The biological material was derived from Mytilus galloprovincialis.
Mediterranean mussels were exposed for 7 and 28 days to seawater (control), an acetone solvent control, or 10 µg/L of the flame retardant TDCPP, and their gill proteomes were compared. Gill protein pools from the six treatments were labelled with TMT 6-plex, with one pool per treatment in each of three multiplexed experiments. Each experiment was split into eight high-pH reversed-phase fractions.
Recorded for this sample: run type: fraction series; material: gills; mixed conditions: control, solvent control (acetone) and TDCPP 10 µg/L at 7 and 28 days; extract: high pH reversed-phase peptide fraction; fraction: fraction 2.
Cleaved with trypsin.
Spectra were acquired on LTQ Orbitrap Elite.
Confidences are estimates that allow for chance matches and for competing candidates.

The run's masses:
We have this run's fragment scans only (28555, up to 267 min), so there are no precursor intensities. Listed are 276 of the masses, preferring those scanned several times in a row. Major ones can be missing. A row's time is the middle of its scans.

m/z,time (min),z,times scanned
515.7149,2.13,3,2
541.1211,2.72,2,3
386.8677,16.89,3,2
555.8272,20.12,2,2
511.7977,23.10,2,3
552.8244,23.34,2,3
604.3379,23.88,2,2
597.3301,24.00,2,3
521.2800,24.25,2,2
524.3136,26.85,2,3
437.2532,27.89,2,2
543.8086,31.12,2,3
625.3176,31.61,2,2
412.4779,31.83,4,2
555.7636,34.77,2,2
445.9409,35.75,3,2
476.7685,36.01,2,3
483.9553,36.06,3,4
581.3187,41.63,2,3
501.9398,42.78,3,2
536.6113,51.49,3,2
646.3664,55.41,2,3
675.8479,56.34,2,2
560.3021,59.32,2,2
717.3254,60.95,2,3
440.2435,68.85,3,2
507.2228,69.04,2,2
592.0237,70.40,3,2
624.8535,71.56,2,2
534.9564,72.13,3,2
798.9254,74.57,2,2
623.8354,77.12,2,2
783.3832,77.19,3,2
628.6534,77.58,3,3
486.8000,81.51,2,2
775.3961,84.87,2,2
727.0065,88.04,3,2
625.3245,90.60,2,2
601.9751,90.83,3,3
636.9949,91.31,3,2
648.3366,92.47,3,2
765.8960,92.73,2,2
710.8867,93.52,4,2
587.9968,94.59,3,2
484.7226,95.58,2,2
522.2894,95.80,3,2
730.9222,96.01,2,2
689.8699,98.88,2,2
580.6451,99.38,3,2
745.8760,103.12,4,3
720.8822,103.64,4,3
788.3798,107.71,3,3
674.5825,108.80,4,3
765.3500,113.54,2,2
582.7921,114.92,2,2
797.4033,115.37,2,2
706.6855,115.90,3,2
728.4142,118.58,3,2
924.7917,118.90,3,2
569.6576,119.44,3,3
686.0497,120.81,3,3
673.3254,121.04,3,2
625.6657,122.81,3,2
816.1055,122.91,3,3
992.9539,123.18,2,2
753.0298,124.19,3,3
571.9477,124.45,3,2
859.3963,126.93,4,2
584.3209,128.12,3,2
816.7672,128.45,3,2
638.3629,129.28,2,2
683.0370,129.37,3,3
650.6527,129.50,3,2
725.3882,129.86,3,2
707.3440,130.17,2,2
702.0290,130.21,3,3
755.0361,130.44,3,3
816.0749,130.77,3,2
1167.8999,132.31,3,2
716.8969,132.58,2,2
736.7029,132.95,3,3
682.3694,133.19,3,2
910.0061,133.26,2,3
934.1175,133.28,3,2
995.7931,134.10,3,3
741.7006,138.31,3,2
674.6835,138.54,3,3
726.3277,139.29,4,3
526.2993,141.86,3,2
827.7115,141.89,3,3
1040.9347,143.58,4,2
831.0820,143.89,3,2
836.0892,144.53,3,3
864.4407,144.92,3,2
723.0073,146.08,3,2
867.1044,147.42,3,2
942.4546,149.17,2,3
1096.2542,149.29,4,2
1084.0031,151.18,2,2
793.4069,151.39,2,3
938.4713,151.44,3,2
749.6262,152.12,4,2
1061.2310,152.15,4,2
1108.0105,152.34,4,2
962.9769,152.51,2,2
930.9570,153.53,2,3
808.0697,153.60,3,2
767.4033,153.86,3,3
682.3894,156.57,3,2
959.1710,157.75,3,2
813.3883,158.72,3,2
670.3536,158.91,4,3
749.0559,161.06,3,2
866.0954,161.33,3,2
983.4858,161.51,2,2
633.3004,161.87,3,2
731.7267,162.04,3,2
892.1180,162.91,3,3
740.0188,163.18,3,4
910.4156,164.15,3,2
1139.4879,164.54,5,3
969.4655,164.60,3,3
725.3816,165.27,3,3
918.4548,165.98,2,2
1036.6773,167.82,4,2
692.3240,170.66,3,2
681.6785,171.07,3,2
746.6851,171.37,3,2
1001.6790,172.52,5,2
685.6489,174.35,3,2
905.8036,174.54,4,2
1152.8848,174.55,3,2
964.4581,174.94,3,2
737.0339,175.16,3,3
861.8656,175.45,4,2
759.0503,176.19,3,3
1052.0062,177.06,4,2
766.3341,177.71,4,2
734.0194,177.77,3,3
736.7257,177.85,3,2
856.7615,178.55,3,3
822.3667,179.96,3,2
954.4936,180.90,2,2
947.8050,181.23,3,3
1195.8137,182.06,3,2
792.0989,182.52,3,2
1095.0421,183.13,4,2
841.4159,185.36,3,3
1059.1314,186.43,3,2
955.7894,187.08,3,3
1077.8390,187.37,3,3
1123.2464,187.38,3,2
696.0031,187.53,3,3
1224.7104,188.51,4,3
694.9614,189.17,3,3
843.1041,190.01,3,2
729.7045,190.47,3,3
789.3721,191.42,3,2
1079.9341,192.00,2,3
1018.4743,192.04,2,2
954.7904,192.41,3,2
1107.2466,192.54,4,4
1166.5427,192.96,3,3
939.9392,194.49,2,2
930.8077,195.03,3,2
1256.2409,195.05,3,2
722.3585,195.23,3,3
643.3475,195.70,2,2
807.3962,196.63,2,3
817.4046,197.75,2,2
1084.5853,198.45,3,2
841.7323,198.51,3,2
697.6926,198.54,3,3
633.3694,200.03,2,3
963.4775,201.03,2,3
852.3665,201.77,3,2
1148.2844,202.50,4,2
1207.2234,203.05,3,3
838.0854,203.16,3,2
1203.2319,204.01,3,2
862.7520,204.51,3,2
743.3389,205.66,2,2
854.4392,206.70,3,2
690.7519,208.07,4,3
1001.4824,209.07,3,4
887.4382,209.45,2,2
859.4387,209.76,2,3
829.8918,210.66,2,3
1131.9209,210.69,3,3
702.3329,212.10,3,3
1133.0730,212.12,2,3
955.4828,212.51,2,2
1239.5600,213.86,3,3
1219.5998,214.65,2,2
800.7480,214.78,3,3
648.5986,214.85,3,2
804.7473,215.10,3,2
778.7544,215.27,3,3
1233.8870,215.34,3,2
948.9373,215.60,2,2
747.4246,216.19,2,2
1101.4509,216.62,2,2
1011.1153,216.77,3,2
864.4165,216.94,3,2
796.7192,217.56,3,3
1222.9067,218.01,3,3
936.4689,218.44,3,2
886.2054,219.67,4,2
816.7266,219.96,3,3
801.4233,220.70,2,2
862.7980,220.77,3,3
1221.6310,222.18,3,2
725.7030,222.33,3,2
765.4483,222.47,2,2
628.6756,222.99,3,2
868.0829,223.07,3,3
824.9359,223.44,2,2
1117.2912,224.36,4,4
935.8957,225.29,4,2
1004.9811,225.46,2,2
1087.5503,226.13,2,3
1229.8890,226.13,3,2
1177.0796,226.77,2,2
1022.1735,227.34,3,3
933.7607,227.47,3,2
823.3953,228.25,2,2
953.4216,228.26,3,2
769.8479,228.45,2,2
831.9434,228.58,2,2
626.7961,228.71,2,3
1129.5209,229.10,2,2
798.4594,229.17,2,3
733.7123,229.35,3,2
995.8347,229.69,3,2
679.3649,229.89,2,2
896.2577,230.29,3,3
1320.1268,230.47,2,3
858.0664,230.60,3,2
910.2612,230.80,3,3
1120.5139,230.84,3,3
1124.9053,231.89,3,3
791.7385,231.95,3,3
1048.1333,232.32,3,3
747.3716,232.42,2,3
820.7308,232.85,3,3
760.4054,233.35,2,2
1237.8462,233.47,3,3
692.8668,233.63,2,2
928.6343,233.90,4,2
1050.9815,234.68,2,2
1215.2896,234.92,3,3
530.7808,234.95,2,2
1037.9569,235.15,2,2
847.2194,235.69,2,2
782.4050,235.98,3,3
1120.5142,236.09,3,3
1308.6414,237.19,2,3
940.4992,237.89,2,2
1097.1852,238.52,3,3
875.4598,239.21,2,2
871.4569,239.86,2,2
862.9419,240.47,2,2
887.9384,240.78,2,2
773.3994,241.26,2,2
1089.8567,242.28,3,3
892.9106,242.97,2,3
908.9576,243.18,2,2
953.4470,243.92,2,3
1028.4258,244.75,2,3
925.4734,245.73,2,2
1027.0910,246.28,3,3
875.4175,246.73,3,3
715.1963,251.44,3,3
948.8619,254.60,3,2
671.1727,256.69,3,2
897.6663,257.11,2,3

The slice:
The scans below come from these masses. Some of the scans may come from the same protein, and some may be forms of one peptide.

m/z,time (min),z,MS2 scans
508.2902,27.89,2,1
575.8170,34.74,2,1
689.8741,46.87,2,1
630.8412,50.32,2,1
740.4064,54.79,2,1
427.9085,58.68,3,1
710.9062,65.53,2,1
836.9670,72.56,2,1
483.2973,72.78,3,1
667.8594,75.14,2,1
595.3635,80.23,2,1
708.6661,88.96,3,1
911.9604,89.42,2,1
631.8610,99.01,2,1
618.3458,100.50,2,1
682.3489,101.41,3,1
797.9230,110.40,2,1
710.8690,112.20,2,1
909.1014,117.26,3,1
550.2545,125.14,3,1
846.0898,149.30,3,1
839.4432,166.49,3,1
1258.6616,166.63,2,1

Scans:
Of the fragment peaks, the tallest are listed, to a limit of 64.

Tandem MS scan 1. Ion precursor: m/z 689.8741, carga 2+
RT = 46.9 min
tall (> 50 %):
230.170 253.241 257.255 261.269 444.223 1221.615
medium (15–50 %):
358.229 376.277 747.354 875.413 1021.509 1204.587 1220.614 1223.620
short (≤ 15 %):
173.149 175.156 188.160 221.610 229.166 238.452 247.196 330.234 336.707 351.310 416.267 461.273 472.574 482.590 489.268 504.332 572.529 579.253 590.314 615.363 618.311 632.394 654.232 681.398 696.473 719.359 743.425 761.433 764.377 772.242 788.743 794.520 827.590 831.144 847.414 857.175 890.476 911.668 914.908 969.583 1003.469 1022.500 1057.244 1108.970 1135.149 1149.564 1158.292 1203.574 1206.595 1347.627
Suggested sequence: [TMT6plex]-QMEEQQK[TMT6plex] (0.95)
Fragment annotation: 230.170 = tag ion, 330.234 = a1, 358.229 = b1, 376.277 = y1, 461.273 = a2, 489.268 = b2, 504.332 = y2, 590.314 = a3, 615.363 = y3-NH3, 618.311 = b3, 632.394 = y3, 719.359 = a4, 743.425 = y4-H2O, 747.354 = b4, 761.433 = y4, 847.414 = a5, 875.413 = b5, 890.476 = y5, 1003.469 = b6, 1021.509 = y6

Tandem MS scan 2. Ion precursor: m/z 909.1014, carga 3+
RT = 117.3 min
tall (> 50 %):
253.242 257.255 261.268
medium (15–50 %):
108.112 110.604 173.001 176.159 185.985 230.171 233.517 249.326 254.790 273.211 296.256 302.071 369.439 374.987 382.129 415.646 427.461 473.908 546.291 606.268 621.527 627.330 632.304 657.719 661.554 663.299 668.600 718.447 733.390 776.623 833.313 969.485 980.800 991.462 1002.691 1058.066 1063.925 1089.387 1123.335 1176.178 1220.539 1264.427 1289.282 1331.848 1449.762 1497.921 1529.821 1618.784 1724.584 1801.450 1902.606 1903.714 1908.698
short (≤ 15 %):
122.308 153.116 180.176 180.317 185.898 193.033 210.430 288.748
Suggested sequence: [TMT6plex]-AMNSQTENDIENAK[TMT6plex]DEMGNR (0.50)
Fragment annotation: 230.171 = tag ion, 273.211 = a1, 546.291 = b3, 606.268 = y5, 991.462 = b7, 1220.539 = b9

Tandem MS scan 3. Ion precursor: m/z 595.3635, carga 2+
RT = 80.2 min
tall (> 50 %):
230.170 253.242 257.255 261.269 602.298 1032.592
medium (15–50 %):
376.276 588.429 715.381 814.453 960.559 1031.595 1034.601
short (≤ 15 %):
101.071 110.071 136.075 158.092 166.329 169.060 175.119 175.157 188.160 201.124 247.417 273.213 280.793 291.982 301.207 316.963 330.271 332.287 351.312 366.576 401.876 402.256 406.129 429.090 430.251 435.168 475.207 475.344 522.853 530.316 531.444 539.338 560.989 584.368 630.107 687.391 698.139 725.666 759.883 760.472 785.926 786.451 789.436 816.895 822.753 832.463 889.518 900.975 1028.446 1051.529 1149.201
Suggested sequence: [TMT6plex]-AEGDLVK[TMT6plex] (0.90)
Fragment annotation: 230.170 = tag ion, 273.213 = a1, 301.207 = b1, 376.276 = y1, 402.256 = a2, 430.251 = b2, 475.344 = y2, 588.429 = y3, 602.298 = b4, 687.391 = a5, 715.381 = b5, 760.472 = y5, 786.451 = a6, 814.453 = b6, 889.518 = y6

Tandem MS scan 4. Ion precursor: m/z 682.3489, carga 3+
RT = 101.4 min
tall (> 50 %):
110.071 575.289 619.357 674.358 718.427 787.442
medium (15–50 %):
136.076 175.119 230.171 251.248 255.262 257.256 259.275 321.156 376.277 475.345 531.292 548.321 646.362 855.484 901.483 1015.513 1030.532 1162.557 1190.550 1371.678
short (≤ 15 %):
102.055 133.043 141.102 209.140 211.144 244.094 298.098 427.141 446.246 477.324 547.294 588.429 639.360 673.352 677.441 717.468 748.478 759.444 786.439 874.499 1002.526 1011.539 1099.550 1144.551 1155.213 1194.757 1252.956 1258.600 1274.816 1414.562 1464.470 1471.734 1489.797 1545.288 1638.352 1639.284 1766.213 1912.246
Suggested sequence: [TMT6plex]-SEEVLNEC[Carbamidomethyl]HVAPIYR (0.99)
Fragment annotation: 102.055 = immonium E, 110.071 = immonium H, 133.043 = immonium C(cam), 136.076 = immonium Y, 175.119 = y1, 211.144 = int. PI, 230.171 = tag ion, 244.094 = int. NE, 298.098 = int. C[Carbamidomethyl]H, 321.156 = y2-NH3, 427.141 = int. EC[Carbamidomethyl]H, 446.246 = b2, 531.292 = y4-NH3, 547.294 = a3, 548.321 = y4, 575.289 = b3, 619.357 = y5, 646.362 = a4, 674.358 = b4, 718.427 = y6, 759.444 = a5, 787.442 = b5, 855.484 = y7, 901.483 = b6, 1002.526 = a7, 1015.513 = y8, 1030.532 = b7, 1144.551 = y9, 1162.557 = a8, 1190.550 = b8, 1258.600 = y10, 1371.678 = y11

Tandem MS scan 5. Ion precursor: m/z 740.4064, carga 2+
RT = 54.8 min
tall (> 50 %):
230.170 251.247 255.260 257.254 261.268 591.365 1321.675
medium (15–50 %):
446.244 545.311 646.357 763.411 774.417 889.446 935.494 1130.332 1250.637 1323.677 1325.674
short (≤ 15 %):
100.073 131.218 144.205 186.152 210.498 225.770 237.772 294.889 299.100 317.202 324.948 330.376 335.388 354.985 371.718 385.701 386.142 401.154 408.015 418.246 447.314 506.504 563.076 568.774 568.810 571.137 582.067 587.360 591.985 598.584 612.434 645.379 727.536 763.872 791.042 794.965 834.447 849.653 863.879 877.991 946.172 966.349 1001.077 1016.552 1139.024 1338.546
Suggested sequence: [TMT6plex]-SEVTAGDGGTK[TMT6plex] (0.99)
Fragment annotation: 230.170 = tag ion, 317.202 = b1, 418.246 = a2, 446.244 = b2, 545.311 = b3, 591.365 = y4, 646.357 = b4, 763.411 = y6, 774.417 = b6, 834.447 = y7, 889.446 = b7, 935.494 = y8, 1016.552 = y9-H2O

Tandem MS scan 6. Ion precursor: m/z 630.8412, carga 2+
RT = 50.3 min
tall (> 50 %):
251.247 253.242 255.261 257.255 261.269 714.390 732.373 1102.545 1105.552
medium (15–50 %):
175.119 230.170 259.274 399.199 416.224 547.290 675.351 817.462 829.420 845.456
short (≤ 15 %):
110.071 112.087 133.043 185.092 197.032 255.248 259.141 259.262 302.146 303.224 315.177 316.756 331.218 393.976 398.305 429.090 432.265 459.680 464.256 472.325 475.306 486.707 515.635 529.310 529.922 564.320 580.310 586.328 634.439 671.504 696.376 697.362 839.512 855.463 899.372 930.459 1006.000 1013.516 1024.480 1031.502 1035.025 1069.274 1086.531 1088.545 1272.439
Suggested sequence: [TMT6plex]-TTDQGIPSGR (0.99)
Fragment annotation: 112.087 = immonium R-NH3, 175.119 = y1, 230.170 = tag ion, 302.146 = y3-NH3, 303.224 = a1, 331.218 = b1, 399.199 = y4-NH3, 416.224 = y4, 432.265 = b2, 529.310 = y5, 547.290 = b3, 586.328 = y6, 675.351 = b4, 696.376 = y7-H2O, 697.362 = y7-NH3, 714.390 = y7, 732.373 = b5, 817.462 = a6, 829.420 = y8, 845.456 = b6, 930.459 = y9

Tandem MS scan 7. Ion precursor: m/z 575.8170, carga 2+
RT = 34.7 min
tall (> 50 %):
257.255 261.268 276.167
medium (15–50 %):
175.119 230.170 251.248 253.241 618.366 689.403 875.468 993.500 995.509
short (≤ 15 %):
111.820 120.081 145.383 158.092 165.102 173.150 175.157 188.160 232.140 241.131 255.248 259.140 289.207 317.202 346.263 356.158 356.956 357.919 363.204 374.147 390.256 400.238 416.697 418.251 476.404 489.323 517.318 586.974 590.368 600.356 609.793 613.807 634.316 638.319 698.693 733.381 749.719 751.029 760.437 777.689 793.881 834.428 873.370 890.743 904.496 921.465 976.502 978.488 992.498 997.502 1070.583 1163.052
Suggested sequence: [TMT6plex]-STVTAADTR (0.99)
Fragment annotation: 158.092 = y1-NH3, 175.119 = y1, 230.170 = tag ion, 259.140 = y2-NH3, 276.167 = y2, 289.207 = a1, 317.202 = b1, 390.256 = a2, 400.238 = b2-H2O, 418.251 = b2, 489.323 = a3, 517.318 = b3, 590.368 = a4, 600.356 = b4-H2O, 618.366 = b4, 634.316 = y6, 689.403 = b5, 733.381 = y7, 760.437 = b6, 834.428 = y8, 875.468 = b7

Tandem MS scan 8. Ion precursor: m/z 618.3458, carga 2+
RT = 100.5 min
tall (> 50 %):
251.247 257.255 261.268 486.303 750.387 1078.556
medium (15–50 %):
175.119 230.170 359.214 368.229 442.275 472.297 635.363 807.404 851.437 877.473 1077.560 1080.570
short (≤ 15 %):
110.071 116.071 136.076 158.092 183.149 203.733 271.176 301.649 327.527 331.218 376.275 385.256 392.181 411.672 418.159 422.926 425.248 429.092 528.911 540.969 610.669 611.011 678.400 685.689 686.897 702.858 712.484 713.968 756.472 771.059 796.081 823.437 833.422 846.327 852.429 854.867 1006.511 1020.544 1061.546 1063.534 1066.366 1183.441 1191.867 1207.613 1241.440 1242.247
Suggested sequence: [TMT6plex]-ELYDTPIR (0.99)
Fragment annotation: 136.076 = immonium Y, 158.092 = y1-NH3, 175.119 = y1, 230.170 = tag ion, 271.176 = y2-NH3, 331.218 = a1, 359.214 = b1, 368.229 = y3-NH3, 385.256 = y3, 392.181 = int. LYD, 472.297 = b2, 486.303 = y4, 635.363 = b3, 750.387 = b4, 823.437 = a5, 833.422 = b5-H2O, 851.437 = b5, 877.473 = y7

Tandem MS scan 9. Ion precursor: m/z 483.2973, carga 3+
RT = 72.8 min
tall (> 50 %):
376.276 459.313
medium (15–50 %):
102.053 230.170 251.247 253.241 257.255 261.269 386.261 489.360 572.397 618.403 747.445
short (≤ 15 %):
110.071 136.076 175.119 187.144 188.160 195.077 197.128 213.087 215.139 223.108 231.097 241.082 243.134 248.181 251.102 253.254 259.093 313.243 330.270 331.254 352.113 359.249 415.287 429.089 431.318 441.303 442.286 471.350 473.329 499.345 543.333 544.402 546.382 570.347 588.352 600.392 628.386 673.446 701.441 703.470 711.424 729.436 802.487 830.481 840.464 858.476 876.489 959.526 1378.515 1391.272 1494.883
Suggested sequence: TK[TMT6plex]IEEELK[TMT6plex] (0.99)
Fragment annotation: 215.139 = int. IE-CO, 230.170 = tag ion, 231.097 = int. EE-CO, 241.082 = int. EE-H2O, 243.134 = int. IE, 259.093 = int. EE, 359.249 = y1-NH3, 376.276 = y1, 431.318 = a2, 441.303 = b2-H2O, 442.286 = b2-NH3, 459.313 = b2, 471.350 = y2-H2O, 489.360 = y2, 544.402 = a3, 572.397 = b3, 600.392 = y3-H2O, 618.403 = y3, 673.446 = a4, 701.441 = b4, 729.436 = y4-H2O, 747.445 = y4, 802.487 = a5, 830.481 = b5, 858.476 = y5-H2O, 876.489 = y5, 959.526 = b6

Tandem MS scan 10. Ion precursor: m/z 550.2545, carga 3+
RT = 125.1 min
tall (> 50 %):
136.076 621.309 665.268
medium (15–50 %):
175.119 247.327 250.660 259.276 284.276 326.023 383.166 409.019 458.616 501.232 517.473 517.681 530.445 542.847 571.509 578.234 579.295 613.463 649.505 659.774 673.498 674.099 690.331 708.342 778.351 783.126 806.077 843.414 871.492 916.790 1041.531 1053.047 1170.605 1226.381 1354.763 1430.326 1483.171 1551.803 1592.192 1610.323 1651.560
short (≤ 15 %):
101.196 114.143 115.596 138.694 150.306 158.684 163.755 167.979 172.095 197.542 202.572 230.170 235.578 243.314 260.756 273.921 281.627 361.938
Suggested sequence: [TMT6plex]-DFESYISC[Carbamidomethyl]QDR (0.99)
Fragment annotation: 136.076 = immonium Y, 175.119 = y1, 230.170 = tag ion, 578.234 = y4, 621.309 = b3, 665.268 = y5, 690.331 = b4-H2O, 708.342 = b4, 778.351 = y6

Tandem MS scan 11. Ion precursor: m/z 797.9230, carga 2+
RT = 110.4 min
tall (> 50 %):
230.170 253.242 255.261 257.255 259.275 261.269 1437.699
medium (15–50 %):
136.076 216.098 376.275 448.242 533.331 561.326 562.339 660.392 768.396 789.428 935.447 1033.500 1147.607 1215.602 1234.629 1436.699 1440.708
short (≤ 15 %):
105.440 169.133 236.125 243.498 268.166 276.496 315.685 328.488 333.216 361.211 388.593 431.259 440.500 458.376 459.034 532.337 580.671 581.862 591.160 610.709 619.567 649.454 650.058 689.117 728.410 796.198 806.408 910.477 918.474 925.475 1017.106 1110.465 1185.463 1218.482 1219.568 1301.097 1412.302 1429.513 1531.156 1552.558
Suggested sequence: [TMT6plex]-MSLVEEDGEK[TMT6plex] (0.99)
Fragment annotation: 230.170 = tag ion, 333.216 = a1, 361.211 = b1, 376.275 = y1, 448.242 = b2, 533.331 = a3, 561.326 = b3, 562.339 = y3, 660.392 = b4, 789.428 = b5, 806.408 = y5, 918.474 = b6, 935.447 = y6, 1033.500 = b7, 1147.607 = y8, 1219.568 = b9, 1234.629 = y9

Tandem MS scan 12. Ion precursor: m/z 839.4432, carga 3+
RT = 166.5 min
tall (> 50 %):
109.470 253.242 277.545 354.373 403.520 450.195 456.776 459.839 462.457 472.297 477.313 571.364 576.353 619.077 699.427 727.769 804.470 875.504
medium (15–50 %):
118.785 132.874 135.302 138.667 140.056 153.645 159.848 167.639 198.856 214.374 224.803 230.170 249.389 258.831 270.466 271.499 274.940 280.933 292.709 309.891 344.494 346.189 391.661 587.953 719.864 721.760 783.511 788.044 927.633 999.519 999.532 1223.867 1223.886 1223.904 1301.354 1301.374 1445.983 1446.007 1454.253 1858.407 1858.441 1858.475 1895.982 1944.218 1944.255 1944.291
Suggested sequence: [TMT6plex]-IEVQANDLGDLDEADIEAK[TMT6plex] (0.90)
Fragment annotation: 230.170 = tag ion, 472.297 = b2, 571.364 = b3, 576.353 = y3, 699.427 = b4, 804.470 = y5, 875.504 = y6, 999.532 = b7

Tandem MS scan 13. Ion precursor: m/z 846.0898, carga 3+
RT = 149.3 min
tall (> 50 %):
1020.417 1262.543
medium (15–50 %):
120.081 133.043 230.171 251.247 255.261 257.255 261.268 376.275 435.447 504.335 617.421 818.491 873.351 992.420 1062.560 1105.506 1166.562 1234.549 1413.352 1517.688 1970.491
Suggested sequence: EGRPSGEC[Carbamidomethyl]FIELVDESNLQK[TMT6plex] (0.90)
Fragment annotation: 120.081 = immonium F, 133.043 = immonium C(cam), 230.171 = tag ion, 376.275 = y1, 504.335 = y2, 617.421 = y3, 818.491 = y5, 873.351 = b8, 992.420 = a9, 1020.417 = b9, 1062.560 = y7, 1234.549 = a11, 1262.543 = b11

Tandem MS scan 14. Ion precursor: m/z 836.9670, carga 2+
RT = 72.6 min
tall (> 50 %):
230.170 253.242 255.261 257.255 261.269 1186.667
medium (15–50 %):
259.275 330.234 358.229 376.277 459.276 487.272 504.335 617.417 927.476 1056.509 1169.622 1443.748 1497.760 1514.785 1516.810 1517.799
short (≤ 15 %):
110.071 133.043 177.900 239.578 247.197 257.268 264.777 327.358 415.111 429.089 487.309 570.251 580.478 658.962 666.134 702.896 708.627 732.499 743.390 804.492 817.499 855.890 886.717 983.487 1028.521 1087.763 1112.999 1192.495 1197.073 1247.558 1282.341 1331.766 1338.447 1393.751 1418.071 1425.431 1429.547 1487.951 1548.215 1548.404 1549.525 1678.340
Suggested sequence: [TMT6plex]-QEPGTNAEIQK[TMT6plex] (0.99)
Fragment annotation: 230.170 = tag ion, 330.234 = a1, 358.229 = b1, 376.277 = y1, 459.276 = a2, 487.272 = b2, 487.309 = y2-NH3, 504.335 = y2, 570.251 = int. PGTNAE, 617.417 = y3, 817.499 = y5, 927.476 = b7, 1028.521 = a8, 1056.509 = b8, 1186.667 = y9

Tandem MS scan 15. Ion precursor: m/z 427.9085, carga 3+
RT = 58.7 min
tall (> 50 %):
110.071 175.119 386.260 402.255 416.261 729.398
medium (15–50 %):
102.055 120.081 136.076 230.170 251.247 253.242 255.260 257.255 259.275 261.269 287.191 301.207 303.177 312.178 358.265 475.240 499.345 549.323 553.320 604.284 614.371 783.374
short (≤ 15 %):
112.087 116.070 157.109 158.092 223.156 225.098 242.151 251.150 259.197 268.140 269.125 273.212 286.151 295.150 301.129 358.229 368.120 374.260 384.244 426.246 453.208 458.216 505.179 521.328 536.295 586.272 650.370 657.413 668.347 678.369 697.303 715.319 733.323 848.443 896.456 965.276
Suggested sequence: [TMT6plex]-GVIDDHIQR (0.99)
Fragment annotation: 110.071 = immonium H, 112.087 = immonium R-NH3, 157.109 = y1-H2O, 158.092 = y1-NH3, 175.119 = y1, 223.156 = int. HI-CO, 230.170 = tag ion, 242.151 = int. IQ, 251.150 = int. HI, 259.197 = a1, 286.151 = y2-NH3, 287.191 = b1, 303.177 = y2, 358.265 = a2, 368.120 = int. DDH, 386.260 = b2, 416.261 = y3, 499.345 = b3, 536.295 = y4-NH3, 553.320 = y4, 614.371 = b4, 668.347 = y5, 729.398 = b5, 783.374 = y6, 848.443 = b6-H2O, 896.456 = y7

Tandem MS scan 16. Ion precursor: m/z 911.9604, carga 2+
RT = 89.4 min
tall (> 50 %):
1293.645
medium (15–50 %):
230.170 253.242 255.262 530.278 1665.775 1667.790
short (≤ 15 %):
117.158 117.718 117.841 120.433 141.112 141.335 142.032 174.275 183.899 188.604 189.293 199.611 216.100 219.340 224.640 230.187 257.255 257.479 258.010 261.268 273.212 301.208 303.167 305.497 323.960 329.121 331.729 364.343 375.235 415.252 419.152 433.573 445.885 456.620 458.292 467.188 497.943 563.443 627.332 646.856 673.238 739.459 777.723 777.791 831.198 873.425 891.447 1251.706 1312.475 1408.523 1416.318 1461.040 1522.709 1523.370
Suggested sequence: [TMT6plex]-ANDPYTVNTNESLR (0.90)
Fragment annotation: 230.170 = tag ion, 273.212 = a1, 301.208 = b1, 375.235 = y3, 415.252 = b2, 530.278 = b3, 627.332 = b4, 873.425 = b6-H2O, 891.447 = b6, 1293.645 = y11, 1522.709 = y13

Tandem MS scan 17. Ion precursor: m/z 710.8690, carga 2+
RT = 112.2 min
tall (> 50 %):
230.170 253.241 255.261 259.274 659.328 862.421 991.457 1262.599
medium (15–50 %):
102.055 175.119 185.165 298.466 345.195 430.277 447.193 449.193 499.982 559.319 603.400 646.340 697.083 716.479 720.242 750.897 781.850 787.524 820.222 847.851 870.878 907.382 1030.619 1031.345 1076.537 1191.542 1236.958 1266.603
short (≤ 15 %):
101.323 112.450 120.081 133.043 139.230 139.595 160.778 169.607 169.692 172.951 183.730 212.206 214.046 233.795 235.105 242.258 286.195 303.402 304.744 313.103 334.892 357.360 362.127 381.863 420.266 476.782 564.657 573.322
Suggested sequence: [TMT6plex]-DMGITDEALAR (0.95)
Fragment annotation: 102.055 = immonium E, 175.119 = y1, 230.170 = tag ion, 345.195 = b1, 430.277 = y4, 559.319 = y5, 646.340 = b4, 862.421 = b6, 991.457 = b7, 1076.537 = y10

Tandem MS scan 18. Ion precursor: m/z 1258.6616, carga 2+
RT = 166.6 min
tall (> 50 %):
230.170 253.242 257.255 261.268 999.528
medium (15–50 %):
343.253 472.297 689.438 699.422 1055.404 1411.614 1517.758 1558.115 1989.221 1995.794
Same neutral mass as scan 12, at another charge and at about the same time. The peaks in common include scan 12's b2, b4 and b7.
Suggested sequence: [TMT6plex]-IEVQANDLGDLDEADIEAK[TMT6plex] (0.90)
Fragment annotation: 230.170 = tag ion, 343.253 = b1, 472.297 = b2, 689.438 = y4, 699.422 = b4, 999.528 = b7

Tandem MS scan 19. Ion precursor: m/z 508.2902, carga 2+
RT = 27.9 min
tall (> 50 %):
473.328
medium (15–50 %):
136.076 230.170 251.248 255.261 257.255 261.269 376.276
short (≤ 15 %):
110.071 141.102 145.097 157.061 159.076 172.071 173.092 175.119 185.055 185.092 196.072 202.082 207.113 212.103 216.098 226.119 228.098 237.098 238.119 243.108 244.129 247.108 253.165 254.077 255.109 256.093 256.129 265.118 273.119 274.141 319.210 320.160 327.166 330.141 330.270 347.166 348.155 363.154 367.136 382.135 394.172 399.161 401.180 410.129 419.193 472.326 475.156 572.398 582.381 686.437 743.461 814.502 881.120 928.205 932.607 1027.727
Suggested sequence: NSAGNVPK[TMT6plex] (0.99)
Fragment annotation: 185.055 = b2-NH3, 202.082 = b2, 216.098 = int. SAG, 230.170 = tag ion, 243.108 = int. AGN, 255.109 = b3-H2O, 256.093 = b3-NH3, 273.119 = b3, 330.141 = b4, 376.276 = y1, 473.328 = y2, 572.398 = y3, 686.437 = y4, 743.461 = y5, 814.502 = y6

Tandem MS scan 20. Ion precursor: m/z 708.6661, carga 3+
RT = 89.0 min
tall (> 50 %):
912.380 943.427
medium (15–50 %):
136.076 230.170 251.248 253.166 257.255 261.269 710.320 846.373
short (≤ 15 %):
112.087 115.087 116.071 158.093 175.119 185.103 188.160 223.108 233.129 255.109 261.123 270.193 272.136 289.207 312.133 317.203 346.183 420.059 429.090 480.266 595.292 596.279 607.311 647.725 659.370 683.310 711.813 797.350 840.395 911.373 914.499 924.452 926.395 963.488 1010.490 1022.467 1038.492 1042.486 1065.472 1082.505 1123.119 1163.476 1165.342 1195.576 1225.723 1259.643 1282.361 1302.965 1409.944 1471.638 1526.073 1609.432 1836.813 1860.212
Suggested sequence: [TMT6plex]-SYDDSDIRPYSSYGNR (0.99)
Fragment annotation: 112.087 = immonium R-NH3, 136.076 = immonium Y, 158.093 = y1-NH3, 175.119 = y1, 230.170 = tag ion, 233.129 = int. PY-CO, 261.123 = int. PY, 270.193 = int. IR, 272.136 = y2-NH3, 289.207 = a1, 317.203 = b1, 346.183 = y3, 480.266 = b2, 595.292 = b3, 596.279 = y5, 683.310 = y6, 710.320 = b4, 797.350 = b5, 846.373 = y7, 912.380 = b6, 926.395 = y8-NH3, 943.427 = y8, 1082.505 = y9-NH3, 1195.576 = y10-NH3

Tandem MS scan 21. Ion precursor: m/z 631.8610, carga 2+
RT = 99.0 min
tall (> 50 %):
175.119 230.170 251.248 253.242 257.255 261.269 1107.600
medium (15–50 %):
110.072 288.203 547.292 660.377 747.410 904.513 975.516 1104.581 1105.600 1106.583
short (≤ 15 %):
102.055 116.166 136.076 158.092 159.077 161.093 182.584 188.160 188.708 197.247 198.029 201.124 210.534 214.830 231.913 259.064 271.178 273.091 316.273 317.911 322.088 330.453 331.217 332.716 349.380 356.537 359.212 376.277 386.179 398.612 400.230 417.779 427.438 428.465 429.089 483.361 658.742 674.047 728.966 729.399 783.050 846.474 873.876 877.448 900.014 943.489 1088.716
Suggested sequence: [TMT6plex]-ESTLSVELR (0.99)
Fragment annotation: 102.055 = immonium E, 158.092 = y1-NH3, 175.119 = y1, 230.170 = tag ion, 271.178 = y2-NH3, 288.203 = y2, 331.217 = a1, 359.212 = b1, 547.292 = b3, 660.377 = b4, 729.399 = b5-H2O, 747.410 = b5, 846.474 = b6, 904.513 = y8, 975.516 = b7

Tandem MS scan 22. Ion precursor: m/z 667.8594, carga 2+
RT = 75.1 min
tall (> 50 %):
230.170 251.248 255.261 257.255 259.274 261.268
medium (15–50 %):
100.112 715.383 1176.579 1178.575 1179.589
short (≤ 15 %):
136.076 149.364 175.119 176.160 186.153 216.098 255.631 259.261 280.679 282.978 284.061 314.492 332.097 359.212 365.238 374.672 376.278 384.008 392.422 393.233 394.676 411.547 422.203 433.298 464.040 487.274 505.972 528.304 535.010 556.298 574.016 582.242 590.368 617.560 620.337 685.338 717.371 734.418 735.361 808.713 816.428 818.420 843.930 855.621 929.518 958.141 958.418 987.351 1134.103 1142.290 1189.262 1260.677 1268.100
Suggested sequence: [TMT6plex]-EQLDTISGSR (0.85)
Fragment annotation: 175.119 = y1, 230.170 = tag ion, 359.212 = b1, 487.274 = b2, 620.337 = y6, 715.383 = b4, 735.361 = y7, 816.428 = b5, 929.518 = b6

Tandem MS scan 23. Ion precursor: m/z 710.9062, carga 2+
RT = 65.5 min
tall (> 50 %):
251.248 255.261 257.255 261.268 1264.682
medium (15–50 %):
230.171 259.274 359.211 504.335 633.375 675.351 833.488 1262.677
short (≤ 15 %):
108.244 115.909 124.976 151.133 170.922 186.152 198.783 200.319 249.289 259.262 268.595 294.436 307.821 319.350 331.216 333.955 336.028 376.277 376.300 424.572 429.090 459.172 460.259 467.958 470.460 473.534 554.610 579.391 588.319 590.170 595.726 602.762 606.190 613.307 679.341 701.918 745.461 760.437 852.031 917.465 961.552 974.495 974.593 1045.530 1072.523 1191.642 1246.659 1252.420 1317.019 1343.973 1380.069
Suggested sequence: [TMT6plex]-ETQSIEGAK[TMT6plex] (0.99)
Fragment annotation: 230.171 = tag ion, 331.216 = a1, 359.211 = b1, 376.277 = y1, 460.259 = b2, 504.335 = y3, 588.319 = b3, 633.375 = y4, 675.351 = b4, 833.488 = y6, 917.465 = b6, 961.552 = y7, 974.495 = b7, 1045.530 = b8

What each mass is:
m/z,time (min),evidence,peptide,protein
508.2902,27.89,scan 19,NSAGNVPK[TMT6plex],Apoptosis inhibitor 5 (A0A8B6BZA9)
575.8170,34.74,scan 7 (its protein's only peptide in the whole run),[TMT6plex]-STVTAADTR,Nuclear pore complex protein Nup210 (A0A8B6F7I0) (rests on one peptide)
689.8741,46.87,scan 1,[TMT6plex]-QMEEQQK[TMT6plex],Troponin I (A0A8B6HST1)
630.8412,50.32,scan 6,[TMT6plex]-TTDQGIPSGR,Androglobin (A0A8B6EPP0)
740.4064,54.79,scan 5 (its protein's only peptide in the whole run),[TMT6plex]-SEVTAGDGGTK[TMT6plex],Uncharacterized protein (A0A8B6ET54) (rests on one peptide)
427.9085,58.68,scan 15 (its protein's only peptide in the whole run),[TMT6plex]-GVIDDHIQR,Cytoplasmic dynein 2 heavy chain 1 (A0A8B6GUP3) (rests on one peptide)
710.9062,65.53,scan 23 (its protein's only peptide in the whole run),[TMT6plex]-ETQSIEGAK[TMT6plex],WD repeat-containing protein 19 (A0A8B6GEE2) (rests on one peptide)
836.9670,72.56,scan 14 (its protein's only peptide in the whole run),[TMT6plex]-QEPGTNAEIQK[TMT6plex],Glutathione peroxidase (A0A8B6CXK4) (rests on one peptide)
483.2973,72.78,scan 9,TK[TMT6plex]IEEELK[TMT6plex],14-3-3 protein epsilon (A0A8B6GKK5)
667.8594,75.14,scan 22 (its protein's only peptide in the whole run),[TMT6plex]-EQLDTISGSR,Coiled-coil domain-containing protein 169 (A0A8B6GUV7) (rests on one peptide)
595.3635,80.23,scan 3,[TMT6plex]-AEGDLVK[TMT6plex],Troponin I (A0A8B6HST1)
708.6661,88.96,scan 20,[TMT6plex]-SYDDSDIRPYSSYGNR,protein-glutamine gamma-glutamyltransferase (A0A8B6FD26)
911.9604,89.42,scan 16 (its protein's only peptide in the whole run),[TMT6plex]-ANDPYTVNTNESLR,Uncharacterized protein (A0A8B6H5N1) (rests on one peptide)
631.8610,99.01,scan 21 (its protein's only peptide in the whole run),[TMT6plex]-ESTLSVELR,Amine oxidase domain-containing protein (A0A8B6EDY4) (rests on one peptide)
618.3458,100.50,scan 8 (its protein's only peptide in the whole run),[TMT6plex]-ELYDTPIR,Protein odr-4 homolog (A0A8B6DZU3) (rests on one peptide)
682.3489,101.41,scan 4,[TMT6plex]-SEEVLNEC[Carbamidomethyl]HVAPIYR,P-type domain-containing protein (A0A8B6D9K2)
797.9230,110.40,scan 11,[TMT6plex]-MSLVEEDGEK[TMT6plex],"Alpha-1,4 glucan phosphorylase (A0A8B6CW94)"
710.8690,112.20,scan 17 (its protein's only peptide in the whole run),[TMT6plex]-DMGITDEALAR,UBA domain-containing protein (A0A8B6HSW7) (rests on one peptide)
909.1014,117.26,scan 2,[TMT6plex]-AMNSQTENDIENAK[TMT6plex]DEMGNR (only a guess),"Uncharacterized protein (A0A8B6EQN5), if the peptide is right"
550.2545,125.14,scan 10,[TMT6plex]-DFESYISC[Carbamidomethyl]QDR,"Alpha-1,4 glucan phosphorylase (A0A8B6CW94)"
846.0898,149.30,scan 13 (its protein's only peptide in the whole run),EGRPSGEC[Carbamidomethyl]FIELVDESNLQK[TMT6plex],Heterogeneous nuclear ribonucleoprotein F/H (A0A8B6DV60) (rests on one peptide)
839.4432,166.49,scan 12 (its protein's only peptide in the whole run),[TMT6plex]-IEVQANDLGDLDEADIEAK[TMT6plex],Cofilin (A0A8B6CVU1) (rests on one peptide)
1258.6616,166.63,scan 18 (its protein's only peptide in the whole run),[TMT6plex]-IEVQANDLGDLDEADIEAK[TMT6plex],Cofilin (A0A8B6CVU1) (rests on one peptide)

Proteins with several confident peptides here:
- Scans 1 and 3: 2 peptides of Troponin I (MGAL_10B028656, A0A8B6HST1). These scans cover residues 602-608 and 668-674 of its 768 residues.
- Scans 10 and 11: 2 peptides of Alpha-1,4 glucan phosphorylase (MGAL_10B047227, A0A8B6CW94). These scans cover residues 430-439 and 778-788 of its 855 residues.